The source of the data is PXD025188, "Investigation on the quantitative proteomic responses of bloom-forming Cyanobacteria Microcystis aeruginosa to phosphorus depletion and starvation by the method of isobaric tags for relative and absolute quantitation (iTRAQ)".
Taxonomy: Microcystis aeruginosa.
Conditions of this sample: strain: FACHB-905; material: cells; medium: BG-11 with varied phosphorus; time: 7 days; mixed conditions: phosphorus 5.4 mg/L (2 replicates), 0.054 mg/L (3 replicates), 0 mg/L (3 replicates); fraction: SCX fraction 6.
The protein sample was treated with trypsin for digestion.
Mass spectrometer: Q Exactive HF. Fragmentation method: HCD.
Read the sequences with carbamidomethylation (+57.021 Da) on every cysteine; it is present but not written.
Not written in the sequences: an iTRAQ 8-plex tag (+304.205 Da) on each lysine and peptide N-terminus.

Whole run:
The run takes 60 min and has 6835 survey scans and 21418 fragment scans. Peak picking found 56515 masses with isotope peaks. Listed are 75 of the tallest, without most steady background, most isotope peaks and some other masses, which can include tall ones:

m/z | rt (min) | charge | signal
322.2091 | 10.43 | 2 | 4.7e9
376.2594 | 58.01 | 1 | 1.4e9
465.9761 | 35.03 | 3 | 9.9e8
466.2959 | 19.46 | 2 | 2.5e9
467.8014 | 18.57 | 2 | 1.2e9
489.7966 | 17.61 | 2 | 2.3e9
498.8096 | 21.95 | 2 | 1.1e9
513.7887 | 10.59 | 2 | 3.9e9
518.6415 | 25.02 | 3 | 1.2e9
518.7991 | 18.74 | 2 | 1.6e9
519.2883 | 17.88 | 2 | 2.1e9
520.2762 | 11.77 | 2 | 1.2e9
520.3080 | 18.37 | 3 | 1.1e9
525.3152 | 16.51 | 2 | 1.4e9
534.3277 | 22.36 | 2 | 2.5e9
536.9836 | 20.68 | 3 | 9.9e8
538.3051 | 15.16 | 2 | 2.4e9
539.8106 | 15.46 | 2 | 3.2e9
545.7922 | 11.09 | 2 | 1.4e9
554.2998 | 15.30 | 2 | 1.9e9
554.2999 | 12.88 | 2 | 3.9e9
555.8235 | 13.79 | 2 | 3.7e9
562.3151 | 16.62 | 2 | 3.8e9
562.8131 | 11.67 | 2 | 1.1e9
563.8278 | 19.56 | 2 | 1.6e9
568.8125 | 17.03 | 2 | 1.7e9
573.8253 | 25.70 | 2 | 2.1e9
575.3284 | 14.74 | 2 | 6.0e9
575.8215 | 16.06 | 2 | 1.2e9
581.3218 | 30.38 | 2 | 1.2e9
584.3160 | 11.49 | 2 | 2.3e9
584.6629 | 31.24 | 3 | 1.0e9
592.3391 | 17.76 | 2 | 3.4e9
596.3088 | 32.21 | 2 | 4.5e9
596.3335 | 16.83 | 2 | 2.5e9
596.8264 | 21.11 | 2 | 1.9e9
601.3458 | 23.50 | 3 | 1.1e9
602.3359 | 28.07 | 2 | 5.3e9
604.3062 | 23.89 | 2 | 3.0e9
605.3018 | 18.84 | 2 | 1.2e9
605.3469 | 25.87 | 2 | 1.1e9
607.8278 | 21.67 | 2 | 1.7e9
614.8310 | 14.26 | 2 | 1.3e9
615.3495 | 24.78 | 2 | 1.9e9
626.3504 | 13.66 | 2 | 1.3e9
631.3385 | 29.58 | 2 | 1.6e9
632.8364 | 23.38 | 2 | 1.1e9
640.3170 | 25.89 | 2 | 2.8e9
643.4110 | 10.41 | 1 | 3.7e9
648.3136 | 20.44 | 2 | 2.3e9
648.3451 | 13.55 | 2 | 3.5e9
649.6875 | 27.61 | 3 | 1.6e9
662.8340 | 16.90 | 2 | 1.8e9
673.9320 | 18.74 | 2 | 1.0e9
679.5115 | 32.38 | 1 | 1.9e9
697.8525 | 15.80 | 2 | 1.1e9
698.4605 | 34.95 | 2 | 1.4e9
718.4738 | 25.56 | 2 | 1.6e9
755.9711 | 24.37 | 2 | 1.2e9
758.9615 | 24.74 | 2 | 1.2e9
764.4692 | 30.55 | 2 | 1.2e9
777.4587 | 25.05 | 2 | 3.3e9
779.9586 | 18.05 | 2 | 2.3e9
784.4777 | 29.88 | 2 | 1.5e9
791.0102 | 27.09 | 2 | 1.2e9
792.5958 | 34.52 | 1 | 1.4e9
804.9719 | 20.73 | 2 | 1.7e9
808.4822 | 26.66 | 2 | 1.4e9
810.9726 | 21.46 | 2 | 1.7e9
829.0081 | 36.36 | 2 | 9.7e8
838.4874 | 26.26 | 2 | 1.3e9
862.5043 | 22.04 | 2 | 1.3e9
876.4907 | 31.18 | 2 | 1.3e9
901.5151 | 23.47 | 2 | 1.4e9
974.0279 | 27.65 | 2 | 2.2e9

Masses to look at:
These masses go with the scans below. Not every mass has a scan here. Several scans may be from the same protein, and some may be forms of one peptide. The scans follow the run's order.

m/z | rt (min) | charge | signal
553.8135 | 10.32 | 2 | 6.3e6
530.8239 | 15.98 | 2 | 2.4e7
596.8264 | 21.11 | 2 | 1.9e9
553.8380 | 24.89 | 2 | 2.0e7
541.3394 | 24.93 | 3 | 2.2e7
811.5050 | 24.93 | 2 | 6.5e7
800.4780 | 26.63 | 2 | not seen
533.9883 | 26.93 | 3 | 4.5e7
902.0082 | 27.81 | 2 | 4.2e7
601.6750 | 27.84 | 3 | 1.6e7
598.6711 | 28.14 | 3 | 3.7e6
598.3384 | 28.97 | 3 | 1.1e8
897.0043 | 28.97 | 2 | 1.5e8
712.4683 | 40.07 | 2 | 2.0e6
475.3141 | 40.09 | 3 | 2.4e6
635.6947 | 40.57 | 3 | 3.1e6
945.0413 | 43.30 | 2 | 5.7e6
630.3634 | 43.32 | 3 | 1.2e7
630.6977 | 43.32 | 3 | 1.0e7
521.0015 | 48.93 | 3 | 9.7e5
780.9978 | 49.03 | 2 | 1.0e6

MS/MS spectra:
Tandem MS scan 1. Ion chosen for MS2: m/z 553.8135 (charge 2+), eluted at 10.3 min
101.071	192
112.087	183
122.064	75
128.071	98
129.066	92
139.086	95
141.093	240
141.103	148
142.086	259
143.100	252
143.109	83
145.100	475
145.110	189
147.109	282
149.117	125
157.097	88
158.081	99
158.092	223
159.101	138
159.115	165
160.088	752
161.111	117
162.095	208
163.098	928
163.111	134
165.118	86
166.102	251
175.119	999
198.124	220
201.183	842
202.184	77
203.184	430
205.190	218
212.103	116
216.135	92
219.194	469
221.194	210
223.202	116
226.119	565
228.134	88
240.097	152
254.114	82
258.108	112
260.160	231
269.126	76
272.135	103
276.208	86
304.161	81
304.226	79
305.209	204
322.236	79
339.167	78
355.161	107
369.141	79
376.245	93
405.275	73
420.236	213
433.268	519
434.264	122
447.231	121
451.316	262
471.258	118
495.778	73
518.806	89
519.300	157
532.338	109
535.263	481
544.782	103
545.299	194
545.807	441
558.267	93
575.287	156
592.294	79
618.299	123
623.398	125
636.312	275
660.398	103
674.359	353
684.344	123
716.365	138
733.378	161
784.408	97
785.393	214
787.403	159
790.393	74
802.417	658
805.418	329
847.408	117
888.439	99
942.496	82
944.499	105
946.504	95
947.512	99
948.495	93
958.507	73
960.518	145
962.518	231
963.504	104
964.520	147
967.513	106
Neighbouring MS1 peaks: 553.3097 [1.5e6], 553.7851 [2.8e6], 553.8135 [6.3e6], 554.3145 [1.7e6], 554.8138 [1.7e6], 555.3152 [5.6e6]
Peak labels: 175.12 = y1; 447.23 = y4; 575.29 = y5; 674.36 = y6; 433.27 = b1; 532.34 = b2; 660.40 = b3; 158.09 = y1-NH3; 272.14 = y2-NH3; 558.27 = y5-NH3; 405.28 = a1; 545.30 = parent-NH3++; 101.07 = Imm-Q; 112.09 = Imm-R-NH3
Best hit: QVQASNR [probable, 90%]

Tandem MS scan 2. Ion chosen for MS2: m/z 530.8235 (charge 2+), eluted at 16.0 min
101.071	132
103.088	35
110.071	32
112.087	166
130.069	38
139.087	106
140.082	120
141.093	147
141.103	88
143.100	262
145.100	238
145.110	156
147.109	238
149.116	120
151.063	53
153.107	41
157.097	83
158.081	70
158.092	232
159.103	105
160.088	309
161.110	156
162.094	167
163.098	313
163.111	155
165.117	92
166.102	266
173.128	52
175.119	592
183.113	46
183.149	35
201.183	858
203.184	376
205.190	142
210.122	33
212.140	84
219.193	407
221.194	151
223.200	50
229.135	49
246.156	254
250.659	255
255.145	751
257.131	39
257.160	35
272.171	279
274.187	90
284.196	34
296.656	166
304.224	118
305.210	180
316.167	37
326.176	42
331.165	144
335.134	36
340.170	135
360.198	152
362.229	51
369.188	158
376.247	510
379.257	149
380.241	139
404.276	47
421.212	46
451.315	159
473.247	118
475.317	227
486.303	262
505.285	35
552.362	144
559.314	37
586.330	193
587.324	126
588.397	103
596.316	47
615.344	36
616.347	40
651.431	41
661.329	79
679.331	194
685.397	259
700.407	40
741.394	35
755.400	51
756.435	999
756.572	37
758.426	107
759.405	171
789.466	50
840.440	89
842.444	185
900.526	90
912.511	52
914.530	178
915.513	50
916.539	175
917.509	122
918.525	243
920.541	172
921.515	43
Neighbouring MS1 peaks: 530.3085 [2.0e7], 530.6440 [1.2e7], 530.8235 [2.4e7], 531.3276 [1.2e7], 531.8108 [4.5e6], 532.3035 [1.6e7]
Peak labels: 175.12 = y1; 272.17 = y2; 473.25 = y4; 586.33 = y5; 685.40 = y6; 376.25 = b1; 475.32 = b2; 588.40 = b3; 789.47 = b5; 158.09 = y1-NH3; 255.15 = y2-NH3; 369.19 = y3-NH3; 112.09 = Imm-R-NH3; 305.21 = tag ion
Best hit: AVLSNPR [probable, 95%]

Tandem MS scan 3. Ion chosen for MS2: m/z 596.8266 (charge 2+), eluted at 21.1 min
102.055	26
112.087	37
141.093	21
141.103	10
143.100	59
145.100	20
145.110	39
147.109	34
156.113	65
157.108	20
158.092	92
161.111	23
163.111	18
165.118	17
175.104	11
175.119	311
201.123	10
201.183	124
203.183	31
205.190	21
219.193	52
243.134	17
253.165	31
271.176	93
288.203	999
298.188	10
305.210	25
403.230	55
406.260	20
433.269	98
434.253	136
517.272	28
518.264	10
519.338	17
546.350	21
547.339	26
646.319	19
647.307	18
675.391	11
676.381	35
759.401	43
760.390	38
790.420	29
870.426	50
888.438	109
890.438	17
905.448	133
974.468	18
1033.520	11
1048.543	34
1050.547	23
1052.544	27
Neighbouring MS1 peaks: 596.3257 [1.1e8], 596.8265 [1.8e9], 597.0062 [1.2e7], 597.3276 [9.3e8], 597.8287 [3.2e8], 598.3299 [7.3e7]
Peak labels: 175.12 = y1; 288.20 = y2; 403.23 = y3; 517.27 = y4; 646.32 = y5; 759.40 = y6; 434.25 = b1; 547.34 = b2; 676.38 = b3; 790.42 = b4; 905.45 = b5; 157.11 = y1-H2O; 158.09 = y1-NH3; 271.18 = y2-NH3; 406.26 = a1; 243.13 = LE internal; 102.06 = Imm-E; 112.09 = Imm-R-NH3; 305.21 = tag ion
Best hit: ELENDLR [likely, 70%]; alternatively something unlisted [unlikely, 30%]

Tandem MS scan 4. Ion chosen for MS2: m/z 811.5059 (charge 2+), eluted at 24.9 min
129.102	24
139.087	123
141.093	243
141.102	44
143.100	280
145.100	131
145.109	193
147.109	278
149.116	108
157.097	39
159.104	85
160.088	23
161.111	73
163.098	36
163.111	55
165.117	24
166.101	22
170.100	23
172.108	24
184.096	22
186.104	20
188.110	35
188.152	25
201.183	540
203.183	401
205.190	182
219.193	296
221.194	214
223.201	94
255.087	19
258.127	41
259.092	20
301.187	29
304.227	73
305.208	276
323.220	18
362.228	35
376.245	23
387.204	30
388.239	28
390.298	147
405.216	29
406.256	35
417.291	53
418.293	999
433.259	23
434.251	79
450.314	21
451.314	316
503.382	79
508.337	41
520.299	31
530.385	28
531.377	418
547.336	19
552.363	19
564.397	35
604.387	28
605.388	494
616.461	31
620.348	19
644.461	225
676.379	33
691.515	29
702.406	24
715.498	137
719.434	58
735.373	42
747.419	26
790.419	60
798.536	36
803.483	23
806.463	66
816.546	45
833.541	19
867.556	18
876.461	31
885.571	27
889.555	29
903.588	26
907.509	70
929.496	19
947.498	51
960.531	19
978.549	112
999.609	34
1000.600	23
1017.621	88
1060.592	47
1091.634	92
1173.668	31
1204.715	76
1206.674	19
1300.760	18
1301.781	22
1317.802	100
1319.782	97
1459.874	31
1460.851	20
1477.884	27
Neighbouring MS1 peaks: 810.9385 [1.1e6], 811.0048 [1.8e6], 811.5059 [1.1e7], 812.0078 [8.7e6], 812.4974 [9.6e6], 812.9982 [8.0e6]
Peak labels: 451.31 = y1; 508.34 = y2; 605.39 = y3; 719.43 = y4; 806.46 = y5; 907.51 = y6; 978.55 = y7; 1091.63 = y8; 1204.72 = y9; 418.29 = b1; 531.38 = b2; 644.46 = b3; 715.50 = b4; 816.55 = b5; 1017.62 = b7; 702.41 = y4-NH3; 960.53 = y7-H2O; 798.54 = b5-H2O; 885.57 = b6-H2O; 999.61 = b7-H2O; 1000.60 = b7-NH3; 390.30 = a1; 503.38 = a2; 616.46 = a3
Best hit: LILATSNPGK [confident, 99%]

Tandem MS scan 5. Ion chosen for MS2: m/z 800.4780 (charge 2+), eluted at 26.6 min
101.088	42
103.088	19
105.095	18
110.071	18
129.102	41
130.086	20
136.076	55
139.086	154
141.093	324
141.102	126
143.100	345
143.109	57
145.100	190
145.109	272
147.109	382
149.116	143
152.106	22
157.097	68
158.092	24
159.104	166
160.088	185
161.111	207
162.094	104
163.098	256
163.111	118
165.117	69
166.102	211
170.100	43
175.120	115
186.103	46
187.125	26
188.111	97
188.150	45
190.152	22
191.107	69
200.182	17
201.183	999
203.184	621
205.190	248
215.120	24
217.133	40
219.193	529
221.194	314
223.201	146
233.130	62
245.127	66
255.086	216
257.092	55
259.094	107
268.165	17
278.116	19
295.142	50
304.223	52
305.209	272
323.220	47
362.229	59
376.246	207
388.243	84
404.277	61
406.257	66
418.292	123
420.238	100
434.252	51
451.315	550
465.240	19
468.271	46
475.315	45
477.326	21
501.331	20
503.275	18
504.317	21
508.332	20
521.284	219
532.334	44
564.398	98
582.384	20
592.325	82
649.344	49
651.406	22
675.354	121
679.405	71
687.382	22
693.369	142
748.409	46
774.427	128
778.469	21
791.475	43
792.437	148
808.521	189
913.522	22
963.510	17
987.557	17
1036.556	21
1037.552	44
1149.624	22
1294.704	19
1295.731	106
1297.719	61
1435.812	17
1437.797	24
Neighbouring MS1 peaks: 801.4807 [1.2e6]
Peak labels: 451.32 = y1; 564.40 = y2; 808.52 = y4; 406.26 = b1; 521.28 = b2; 592.33 = b3; 693.37 = b4; 792.44 = b5; 1036.56 = b7; 503.28 = b2-H2O; 675.35 = b4-H2O; 774.43 = b5-H2O; 791.48 = parent-H2O++; 305.21 = tag ion
Best hit: TDATVPFIK [confident, 99%]

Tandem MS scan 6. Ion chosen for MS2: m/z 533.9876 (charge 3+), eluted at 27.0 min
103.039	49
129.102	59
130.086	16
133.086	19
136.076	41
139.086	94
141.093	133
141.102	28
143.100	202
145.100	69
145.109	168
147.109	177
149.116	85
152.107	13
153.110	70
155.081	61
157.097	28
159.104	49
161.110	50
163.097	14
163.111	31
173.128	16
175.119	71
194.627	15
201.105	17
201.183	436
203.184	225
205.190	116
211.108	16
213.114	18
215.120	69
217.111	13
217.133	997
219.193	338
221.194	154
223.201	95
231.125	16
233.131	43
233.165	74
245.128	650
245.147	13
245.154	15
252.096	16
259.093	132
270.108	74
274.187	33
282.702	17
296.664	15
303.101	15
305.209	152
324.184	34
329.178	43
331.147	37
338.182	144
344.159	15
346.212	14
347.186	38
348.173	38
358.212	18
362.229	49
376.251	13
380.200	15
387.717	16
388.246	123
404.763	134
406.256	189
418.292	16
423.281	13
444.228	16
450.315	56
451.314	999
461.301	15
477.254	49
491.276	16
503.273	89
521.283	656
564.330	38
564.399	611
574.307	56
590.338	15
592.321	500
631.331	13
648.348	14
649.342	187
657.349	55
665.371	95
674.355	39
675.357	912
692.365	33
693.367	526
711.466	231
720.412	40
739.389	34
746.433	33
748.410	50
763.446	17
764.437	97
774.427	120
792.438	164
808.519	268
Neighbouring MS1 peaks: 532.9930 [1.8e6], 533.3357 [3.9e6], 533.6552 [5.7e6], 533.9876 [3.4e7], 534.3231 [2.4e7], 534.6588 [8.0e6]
The same neutral mass as scan 5, in a different charge state and at about the same time. Shared peaks include that scan's b1, b2, b3, b4, b5, y1, y2 and y4.
Peak labels: 451.31 = y1; 564.40 = y2; 282.70 = y2++; 711.47 = y3; 808.52 = y4; 404.76 = y4++; 406.26 = b1; 521.28 = b2; 592.32 = b3; 693.37 = b4; 792.44 = b5; 274.19 = y2-NH3++; 503.27 = b2-H2O; 574.31 = b3-H2O; 675.36 = b4-H2O; 774.43 = b5-H2O; 564.33 = a3; 665.37 = a4; 764.44 = a5; 217.13 = PF-CO internal; 245.13 = PF internal; 358.21 = PFI internal; 305.21 = tag ion
Best hit: TDATVPFIK [confident, 99%]

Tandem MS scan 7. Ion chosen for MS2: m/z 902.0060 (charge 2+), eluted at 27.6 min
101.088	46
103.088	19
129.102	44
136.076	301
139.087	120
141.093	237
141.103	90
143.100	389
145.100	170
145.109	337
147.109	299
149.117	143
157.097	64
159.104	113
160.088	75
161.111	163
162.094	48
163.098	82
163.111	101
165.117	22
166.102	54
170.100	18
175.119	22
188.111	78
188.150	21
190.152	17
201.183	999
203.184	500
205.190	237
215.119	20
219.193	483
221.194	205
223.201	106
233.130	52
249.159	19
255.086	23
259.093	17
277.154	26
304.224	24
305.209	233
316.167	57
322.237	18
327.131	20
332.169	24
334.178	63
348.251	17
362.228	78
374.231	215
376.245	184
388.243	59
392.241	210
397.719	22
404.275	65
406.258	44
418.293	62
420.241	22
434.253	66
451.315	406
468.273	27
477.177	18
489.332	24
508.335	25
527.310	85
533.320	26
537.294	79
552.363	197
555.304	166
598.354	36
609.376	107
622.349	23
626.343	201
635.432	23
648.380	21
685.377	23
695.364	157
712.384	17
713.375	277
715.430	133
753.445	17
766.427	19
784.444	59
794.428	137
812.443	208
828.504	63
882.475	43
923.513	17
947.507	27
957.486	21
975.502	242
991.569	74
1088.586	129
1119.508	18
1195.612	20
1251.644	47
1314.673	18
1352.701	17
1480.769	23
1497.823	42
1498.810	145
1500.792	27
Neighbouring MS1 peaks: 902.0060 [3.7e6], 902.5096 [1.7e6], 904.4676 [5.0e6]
Peak labels: 451.32 = y1; 552.36 = y2; 715.43 = y3; 828.50 = y4; 991.57 = y5; 392.24 = b1; 555.30 = b2; 626.34 = b3; 713.38 = b4; 812.44 = b5; 975.50 = b6; 1088.59 = b7; 1251.64 = b8; 1352.70 = b9; 537.29 = b2-H2O; 695.36 = b4-H2O; 794.43 = b5-H2O; 957.49 = b6-H2O; 527.31 = a2; 598.35 = a3; 685.38 = a4; 784.44 = a5; 947.51 = a6; 136.08 = Imm-Y; 305.21 = tag ion
Best hit: SYASVYLYTK [confident, 99%]

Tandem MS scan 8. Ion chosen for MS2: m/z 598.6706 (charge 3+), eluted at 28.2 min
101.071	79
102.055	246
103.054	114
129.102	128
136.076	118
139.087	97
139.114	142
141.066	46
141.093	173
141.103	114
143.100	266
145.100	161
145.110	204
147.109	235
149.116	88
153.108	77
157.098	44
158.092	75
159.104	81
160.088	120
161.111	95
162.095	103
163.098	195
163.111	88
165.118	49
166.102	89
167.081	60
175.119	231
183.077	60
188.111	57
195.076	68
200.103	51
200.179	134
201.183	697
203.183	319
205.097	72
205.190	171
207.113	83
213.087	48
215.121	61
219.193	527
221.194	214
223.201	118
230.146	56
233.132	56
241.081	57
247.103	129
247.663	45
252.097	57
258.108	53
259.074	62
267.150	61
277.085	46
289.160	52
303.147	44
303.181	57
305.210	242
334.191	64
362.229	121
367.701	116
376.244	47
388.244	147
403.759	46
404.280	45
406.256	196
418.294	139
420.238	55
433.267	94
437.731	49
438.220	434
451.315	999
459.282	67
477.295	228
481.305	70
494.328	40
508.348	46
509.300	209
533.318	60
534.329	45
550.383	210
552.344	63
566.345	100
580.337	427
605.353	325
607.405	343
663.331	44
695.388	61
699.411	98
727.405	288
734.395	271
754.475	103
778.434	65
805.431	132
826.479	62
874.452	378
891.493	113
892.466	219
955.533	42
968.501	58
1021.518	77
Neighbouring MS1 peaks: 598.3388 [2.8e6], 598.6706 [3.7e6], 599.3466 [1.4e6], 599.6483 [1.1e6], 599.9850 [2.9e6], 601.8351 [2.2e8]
Peak labels: 451.32 = y1; 550.38 = y2; 607.41 = y3; 754.48 = y4; 406.26 = b1; 477.30 = b2; 605.35 = b3; 734.40 = b4; 805.43 = b5; 892.47 = b6; 459.28 = b2-H2O; 874.45 = b6-H2O; 1021.52 = b7-H2O; 101.07 = Imm-Q; 102.06 = Imm-E; 305.21 = tag ion
Best hit: TAQEASFFGVK with an M+1 precursor [confident, 99%]

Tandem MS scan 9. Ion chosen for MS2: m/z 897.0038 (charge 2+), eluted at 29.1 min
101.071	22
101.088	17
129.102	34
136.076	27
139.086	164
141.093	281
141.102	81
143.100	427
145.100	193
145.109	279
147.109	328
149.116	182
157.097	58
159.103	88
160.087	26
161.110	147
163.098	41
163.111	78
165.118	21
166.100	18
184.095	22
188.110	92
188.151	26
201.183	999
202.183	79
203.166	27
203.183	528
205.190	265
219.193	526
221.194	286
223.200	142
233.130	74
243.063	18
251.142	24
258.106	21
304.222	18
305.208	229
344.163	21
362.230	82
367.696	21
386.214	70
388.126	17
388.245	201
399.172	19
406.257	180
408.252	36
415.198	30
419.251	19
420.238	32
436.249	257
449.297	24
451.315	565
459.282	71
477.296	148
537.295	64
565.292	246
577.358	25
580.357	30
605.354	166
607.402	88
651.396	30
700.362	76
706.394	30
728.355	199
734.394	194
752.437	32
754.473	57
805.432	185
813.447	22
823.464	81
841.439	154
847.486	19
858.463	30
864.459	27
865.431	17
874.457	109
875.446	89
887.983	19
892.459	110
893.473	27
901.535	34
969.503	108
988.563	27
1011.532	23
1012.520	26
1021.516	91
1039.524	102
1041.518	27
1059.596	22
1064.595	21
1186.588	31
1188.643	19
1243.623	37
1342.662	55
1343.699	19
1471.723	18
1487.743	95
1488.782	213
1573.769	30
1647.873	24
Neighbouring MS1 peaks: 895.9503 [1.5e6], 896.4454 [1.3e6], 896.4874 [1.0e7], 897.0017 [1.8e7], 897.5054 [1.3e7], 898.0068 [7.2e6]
Peak labels: 451.32 = y1; 607.40 = y3; 754.47 = y4; 901.54 = y5; 988.56 = y6; 1059.60 = y7; 1188.64 = y8; 406.26 = b1; 477.30 = b2; 605.35 = b3; 734.39 = b4; 805.43 = b5; 892.46 = b6; 1039.52 = b7; 1186.59 = b8; 1243.62 = b9; 1342.66 = b10; 459.28 = b2-H2O; 874.46 = b6-H2O; 875.45 = b6-NH3; 1021.52 = b7-H2O; 449.30 = a2; 577.36 = a3; 706.39 = a4; 1011.53 = a7; 887.98 = parent-H2O++; 101.07 = Imm-Q; 305.21 = tag ion
Best hit: TAQEASFFGVK [confident, 99%]

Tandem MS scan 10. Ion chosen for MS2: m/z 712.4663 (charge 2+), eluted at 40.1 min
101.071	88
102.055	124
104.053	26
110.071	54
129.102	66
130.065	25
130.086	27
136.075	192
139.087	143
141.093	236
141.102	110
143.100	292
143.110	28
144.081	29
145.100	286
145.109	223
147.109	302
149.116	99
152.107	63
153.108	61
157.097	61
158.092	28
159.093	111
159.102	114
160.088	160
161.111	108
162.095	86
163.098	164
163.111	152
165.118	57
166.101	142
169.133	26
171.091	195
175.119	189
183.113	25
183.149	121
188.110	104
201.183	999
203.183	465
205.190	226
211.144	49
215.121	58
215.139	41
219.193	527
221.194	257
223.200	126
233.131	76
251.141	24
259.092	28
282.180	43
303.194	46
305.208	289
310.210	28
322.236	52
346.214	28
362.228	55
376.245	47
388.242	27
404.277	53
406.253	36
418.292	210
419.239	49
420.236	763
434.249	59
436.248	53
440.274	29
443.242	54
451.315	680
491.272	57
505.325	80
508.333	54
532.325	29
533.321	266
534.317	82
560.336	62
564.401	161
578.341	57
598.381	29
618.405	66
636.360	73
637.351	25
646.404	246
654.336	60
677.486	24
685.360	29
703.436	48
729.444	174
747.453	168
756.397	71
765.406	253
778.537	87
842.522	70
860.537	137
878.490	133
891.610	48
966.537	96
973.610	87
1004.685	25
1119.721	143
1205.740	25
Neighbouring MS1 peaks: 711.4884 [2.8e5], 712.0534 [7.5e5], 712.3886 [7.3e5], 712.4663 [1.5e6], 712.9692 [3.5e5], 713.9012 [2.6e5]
Peak labels: 451.32 = y1; 564.40 = y2; 677.49 = y3; 778.54 = y4; 891.61 = y5; 1004.69 = y6; 420.24 = b1; 533.32 = b2; 646.40 = b3; 747.45 = b4; 860.54 = b5; 973.61 = b6; 729.44 = b4-H2O; 842.52 = b5-H2O; 505.33 = a2; 618.41 = a3; 305.21 = tag ion
Best hit: DILTLLK [probable, 90%]; alternatively DLLTLLK [unlikely, 5%]
Mass alone cannot separate the I and L versions.

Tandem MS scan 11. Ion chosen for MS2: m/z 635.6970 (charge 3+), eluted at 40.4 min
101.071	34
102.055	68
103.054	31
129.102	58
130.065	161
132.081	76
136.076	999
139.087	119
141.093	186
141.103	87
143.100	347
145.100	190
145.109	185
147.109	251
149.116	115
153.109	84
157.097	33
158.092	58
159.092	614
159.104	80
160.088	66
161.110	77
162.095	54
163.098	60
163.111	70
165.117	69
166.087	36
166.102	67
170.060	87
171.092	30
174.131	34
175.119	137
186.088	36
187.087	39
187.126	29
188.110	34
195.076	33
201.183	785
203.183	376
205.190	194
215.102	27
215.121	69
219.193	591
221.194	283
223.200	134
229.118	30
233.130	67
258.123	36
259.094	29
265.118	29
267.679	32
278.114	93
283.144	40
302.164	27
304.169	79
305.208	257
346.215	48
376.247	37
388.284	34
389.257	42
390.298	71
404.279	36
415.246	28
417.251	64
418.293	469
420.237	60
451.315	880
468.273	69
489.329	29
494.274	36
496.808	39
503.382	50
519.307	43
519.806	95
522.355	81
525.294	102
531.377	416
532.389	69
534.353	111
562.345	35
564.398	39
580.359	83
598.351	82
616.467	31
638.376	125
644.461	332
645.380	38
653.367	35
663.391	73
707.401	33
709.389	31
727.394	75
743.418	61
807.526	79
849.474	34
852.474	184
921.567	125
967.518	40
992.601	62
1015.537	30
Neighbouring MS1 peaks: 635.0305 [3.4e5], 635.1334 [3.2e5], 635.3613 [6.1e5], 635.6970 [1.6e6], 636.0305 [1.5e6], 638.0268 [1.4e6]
Peak labels: 451.32 = y1; 598.35 = y2; 727.39 = y3; 418.29 = b1; 531.38 = b2; 644.46 = b3; 807.53 = b4; 921.57 = b5; 992.60 = b6; 534.35 = y2-CH4SO; 663.39 = y3-CH4SO; 709.39 = y3-H2O; 849.47 = y4-CH4SO; 390.30 = a1; 503.38 = a2; 616.47 = a3; 102.06 = Imm-E; 136.08 = Imm-Y; 159.09 = Imm-W; 305.21 = tag ion
Best hit: LLLYNAWEM(ox)K [confident, 99%]

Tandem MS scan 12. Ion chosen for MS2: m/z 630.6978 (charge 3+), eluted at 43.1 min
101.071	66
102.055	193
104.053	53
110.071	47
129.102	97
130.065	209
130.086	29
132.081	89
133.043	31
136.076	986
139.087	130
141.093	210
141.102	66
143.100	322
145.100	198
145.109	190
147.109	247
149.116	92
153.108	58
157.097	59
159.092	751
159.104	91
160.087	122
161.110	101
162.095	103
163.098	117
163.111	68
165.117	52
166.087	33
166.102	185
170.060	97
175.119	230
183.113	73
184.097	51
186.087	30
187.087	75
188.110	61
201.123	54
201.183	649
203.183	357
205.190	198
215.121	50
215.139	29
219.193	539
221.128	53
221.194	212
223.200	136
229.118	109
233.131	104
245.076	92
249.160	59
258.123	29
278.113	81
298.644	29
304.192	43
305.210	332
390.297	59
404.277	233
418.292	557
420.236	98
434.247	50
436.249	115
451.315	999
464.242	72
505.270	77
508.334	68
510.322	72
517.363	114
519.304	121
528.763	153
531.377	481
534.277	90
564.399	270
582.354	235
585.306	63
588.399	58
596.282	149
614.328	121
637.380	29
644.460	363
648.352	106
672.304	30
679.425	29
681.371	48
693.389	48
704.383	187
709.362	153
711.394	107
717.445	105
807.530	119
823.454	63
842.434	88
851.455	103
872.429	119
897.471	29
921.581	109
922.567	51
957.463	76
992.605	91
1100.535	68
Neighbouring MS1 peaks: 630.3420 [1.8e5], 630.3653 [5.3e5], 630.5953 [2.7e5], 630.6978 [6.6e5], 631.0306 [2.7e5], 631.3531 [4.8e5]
Peak labels: 451.32 = y1; 582.35 = y2; 711.39 = y3; 897.47 = y4; 418.29 = b1; 531.38 = b2; 644.46 = b3; 807.53 = b4; 921.58 = b5; 992.61 = b6; 693.39 = y3-H2O; 390.30 = a1; 102.06 = Imm-E; 104.05 = Imm-M; 136.08 = Imm-Y; 159.09 = Imm-W; 305.21 = tag ion
Best hit: LLLYNAWEMK with an M+1 precursor [confident, 99%]

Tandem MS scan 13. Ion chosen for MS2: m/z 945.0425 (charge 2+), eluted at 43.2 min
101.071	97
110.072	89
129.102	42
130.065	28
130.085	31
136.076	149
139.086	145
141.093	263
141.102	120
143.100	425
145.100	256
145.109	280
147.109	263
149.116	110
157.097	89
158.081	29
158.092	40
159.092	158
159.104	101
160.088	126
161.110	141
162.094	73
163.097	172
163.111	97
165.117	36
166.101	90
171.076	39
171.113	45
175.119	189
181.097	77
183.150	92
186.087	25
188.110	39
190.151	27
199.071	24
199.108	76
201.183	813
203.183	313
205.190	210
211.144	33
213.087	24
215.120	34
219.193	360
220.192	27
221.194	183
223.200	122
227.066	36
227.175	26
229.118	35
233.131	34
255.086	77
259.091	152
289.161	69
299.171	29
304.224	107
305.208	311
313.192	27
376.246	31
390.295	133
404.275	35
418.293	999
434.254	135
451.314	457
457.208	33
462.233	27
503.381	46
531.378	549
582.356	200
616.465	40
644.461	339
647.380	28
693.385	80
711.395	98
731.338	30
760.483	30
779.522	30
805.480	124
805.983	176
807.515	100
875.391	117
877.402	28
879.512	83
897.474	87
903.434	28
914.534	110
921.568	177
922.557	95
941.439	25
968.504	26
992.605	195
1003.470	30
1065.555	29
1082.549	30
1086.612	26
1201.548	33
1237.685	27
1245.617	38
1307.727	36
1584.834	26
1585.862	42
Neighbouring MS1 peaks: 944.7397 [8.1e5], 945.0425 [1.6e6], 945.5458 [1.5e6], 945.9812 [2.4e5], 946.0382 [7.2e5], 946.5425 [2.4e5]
Relative to scan 11, the neutral mass is about 16.00 Da lighter. Recurring here: scan 11's b1, b2, b3, b4, b5, b6 and y1. Moved by the same mass: scan 11's y2 to 582.36, y3 to 711.40.
Peak labels: 451.31 = y1; 582.36 = y2; 711.40 = y3; 897.47 = y4; 968.50 = y5; 1082.55 = y6; 1245.62 = y7; 418.29 = b1; 531.38 = b2; 644.46 = b3; 807.52 = b4; 921.57 = b5; 992.61 = b6; 1307.73 = b8; 693.39 = y3-H2O; 390.30 = a1; 503.38 = a2; 616.47 = a3; 462.23 = LYNA internal; 136.08 = Imm-Y; 159.09 = Imm-W; 305.21 = tag ion
Best hit: LLLYNAWEMK [confident, 99%]

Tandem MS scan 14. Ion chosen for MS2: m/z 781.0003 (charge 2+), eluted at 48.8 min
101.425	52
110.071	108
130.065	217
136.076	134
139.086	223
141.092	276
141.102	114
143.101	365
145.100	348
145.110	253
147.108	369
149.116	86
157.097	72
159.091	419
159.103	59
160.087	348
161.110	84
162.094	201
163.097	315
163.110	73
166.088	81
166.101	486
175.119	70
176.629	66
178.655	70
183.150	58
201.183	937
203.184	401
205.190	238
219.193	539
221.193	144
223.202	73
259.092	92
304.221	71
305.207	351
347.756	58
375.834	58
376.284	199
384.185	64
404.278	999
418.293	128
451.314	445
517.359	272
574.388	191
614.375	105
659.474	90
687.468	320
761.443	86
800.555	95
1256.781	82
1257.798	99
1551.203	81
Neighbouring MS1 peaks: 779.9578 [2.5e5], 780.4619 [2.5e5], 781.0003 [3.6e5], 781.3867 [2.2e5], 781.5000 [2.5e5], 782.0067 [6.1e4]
Peak labels: 451.31 = y1; 614.38 = y2; 761.44 = y3; 404.28 = b1; 517.36 = b2; 574.39 = b3; 687.47 = b4; 800.56 = b5; 376.28 = a1; 659.47 = a4; 136.08 = Imm-Y; 305.21 = tag ion
Best hit: VLGLLFYK [confident, 99%]

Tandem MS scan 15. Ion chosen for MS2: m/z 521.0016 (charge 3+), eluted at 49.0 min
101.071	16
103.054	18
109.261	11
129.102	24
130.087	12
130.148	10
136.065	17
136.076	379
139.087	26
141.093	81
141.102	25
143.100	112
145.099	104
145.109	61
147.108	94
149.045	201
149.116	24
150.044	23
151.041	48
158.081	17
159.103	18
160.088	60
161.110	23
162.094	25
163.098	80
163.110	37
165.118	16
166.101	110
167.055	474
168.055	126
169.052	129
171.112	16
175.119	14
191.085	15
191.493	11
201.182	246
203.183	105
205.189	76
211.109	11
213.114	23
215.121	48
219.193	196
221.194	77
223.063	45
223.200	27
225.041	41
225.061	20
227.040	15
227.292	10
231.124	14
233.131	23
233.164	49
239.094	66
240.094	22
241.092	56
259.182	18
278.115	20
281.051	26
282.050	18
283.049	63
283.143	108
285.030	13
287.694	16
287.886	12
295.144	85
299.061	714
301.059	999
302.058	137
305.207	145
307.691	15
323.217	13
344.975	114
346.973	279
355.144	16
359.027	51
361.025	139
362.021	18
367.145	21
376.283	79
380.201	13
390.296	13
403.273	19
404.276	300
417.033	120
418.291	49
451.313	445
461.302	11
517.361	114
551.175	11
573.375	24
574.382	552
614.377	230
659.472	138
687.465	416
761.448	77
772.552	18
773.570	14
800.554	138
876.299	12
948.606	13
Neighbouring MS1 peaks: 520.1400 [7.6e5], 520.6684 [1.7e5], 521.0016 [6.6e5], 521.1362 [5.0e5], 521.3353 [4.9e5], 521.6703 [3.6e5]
The same neutral mass as scan 14, at another charge and at about the same time. Recurring here: scan 14's b1, b2, b3, b4, b5, y1, y2 and y3.
Peak labels: 451.31 = y1; 614.38 = y2; 307.69 = y2++; 761.45 = y3; 404.28 = b1; 517.36 = b2; 574.38 = b3; 687.47 = b4; 800.55 = b5; 376.28 = a1; 659.47 = a4; 772.55 = a5; 136.08 = Imm-Y; 305.21 = tag ion
Best hit: VLGLLFYK [confident, 99%]

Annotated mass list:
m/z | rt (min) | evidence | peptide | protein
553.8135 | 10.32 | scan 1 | QVQASNR | Putative modulator of DNA gyrase (B0JMA6)
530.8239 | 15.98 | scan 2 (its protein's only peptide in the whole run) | AVLSNPR | ABC-transporter ATP-binding protein (B0JL14) (rests on one peptide)
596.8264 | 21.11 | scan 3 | ELENDLR (uncertain) | -
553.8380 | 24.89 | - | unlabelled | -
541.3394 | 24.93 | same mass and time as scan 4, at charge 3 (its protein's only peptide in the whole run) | LILATSNPGK | dITP/XTP pyrophosphatase (B0JQI3) (rests on one peptide)
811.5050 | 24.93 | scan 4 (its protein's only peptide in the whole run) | LILATSNPGK | dITP/XTP pyrophosphatase (B0JQI3) (rests on one peptide)
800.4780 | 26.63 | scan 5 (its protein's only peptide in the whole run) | TDATVPFIK | Peptidase (B0JM65) (rests on one peptide)
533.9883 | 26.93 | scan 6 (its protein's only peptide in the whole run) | TDATVPFIK | Peptidase (B0JM65) (rests on one peptide)
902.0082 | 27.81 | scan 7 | SYASVYLYTK | Putative modulator of DNA gyrase (B0JMA6)
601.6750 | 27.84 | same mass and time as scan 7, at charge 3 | SYASVYLYTK | Putative modulator of DNA gyrase (B0JMA6)
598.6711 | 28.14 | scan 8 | TAQEASFFGVK with an M+1 precursor | Putative modulator of DNA gyrase (B0JMA6)
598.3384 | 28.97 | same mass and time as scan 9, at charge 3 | TAQEASFFGVK | Putative modulator of DNA gyrase (B0JMA6)
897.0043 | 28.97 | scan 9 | TAQEASFFGVK | Putative modulator of DNA gyrase (B0JMA6)
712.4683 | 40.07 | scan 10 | DILTLLK | Putative modulator of DNA gyrase (B0JMA6)
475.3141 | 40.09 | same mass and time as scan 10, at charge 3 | DILTLLK | Putative modulator of DNA gyrase (B0JMA6)
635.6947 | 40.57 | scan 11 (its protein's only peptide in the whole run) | LLLYNAWEM(ox)K | moeB (rests on one peptide)
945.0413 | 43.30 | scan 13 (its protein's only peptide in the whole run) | LLLYNAWEMK | moeB (rests on one peptide)
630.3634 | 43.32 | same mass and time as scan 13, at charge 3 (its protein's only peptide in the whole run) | LLLYNAWEMK | moeB (rests on one peptide)
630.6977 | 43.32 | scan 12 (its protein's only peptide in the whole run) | LLLYNAWEMK with an M+1 precursor | moeB (rests on one peptide)
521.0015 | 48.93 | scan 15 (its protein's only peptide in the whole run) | VLGLLFYK | argF (rests on one peptide)
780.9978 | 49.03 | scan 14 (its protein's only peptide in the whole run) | VLGLLFYK | argF (rests on one peptide)

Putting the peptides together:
- Scans 1, 7, 8, 9 and 10: 4 peptides of Putative modulator of DNA gyrase (MAE_33690, B0JMA6). These scans cover residues 44-50, 83-93, 171-180 and 410-416 of its 447 residues.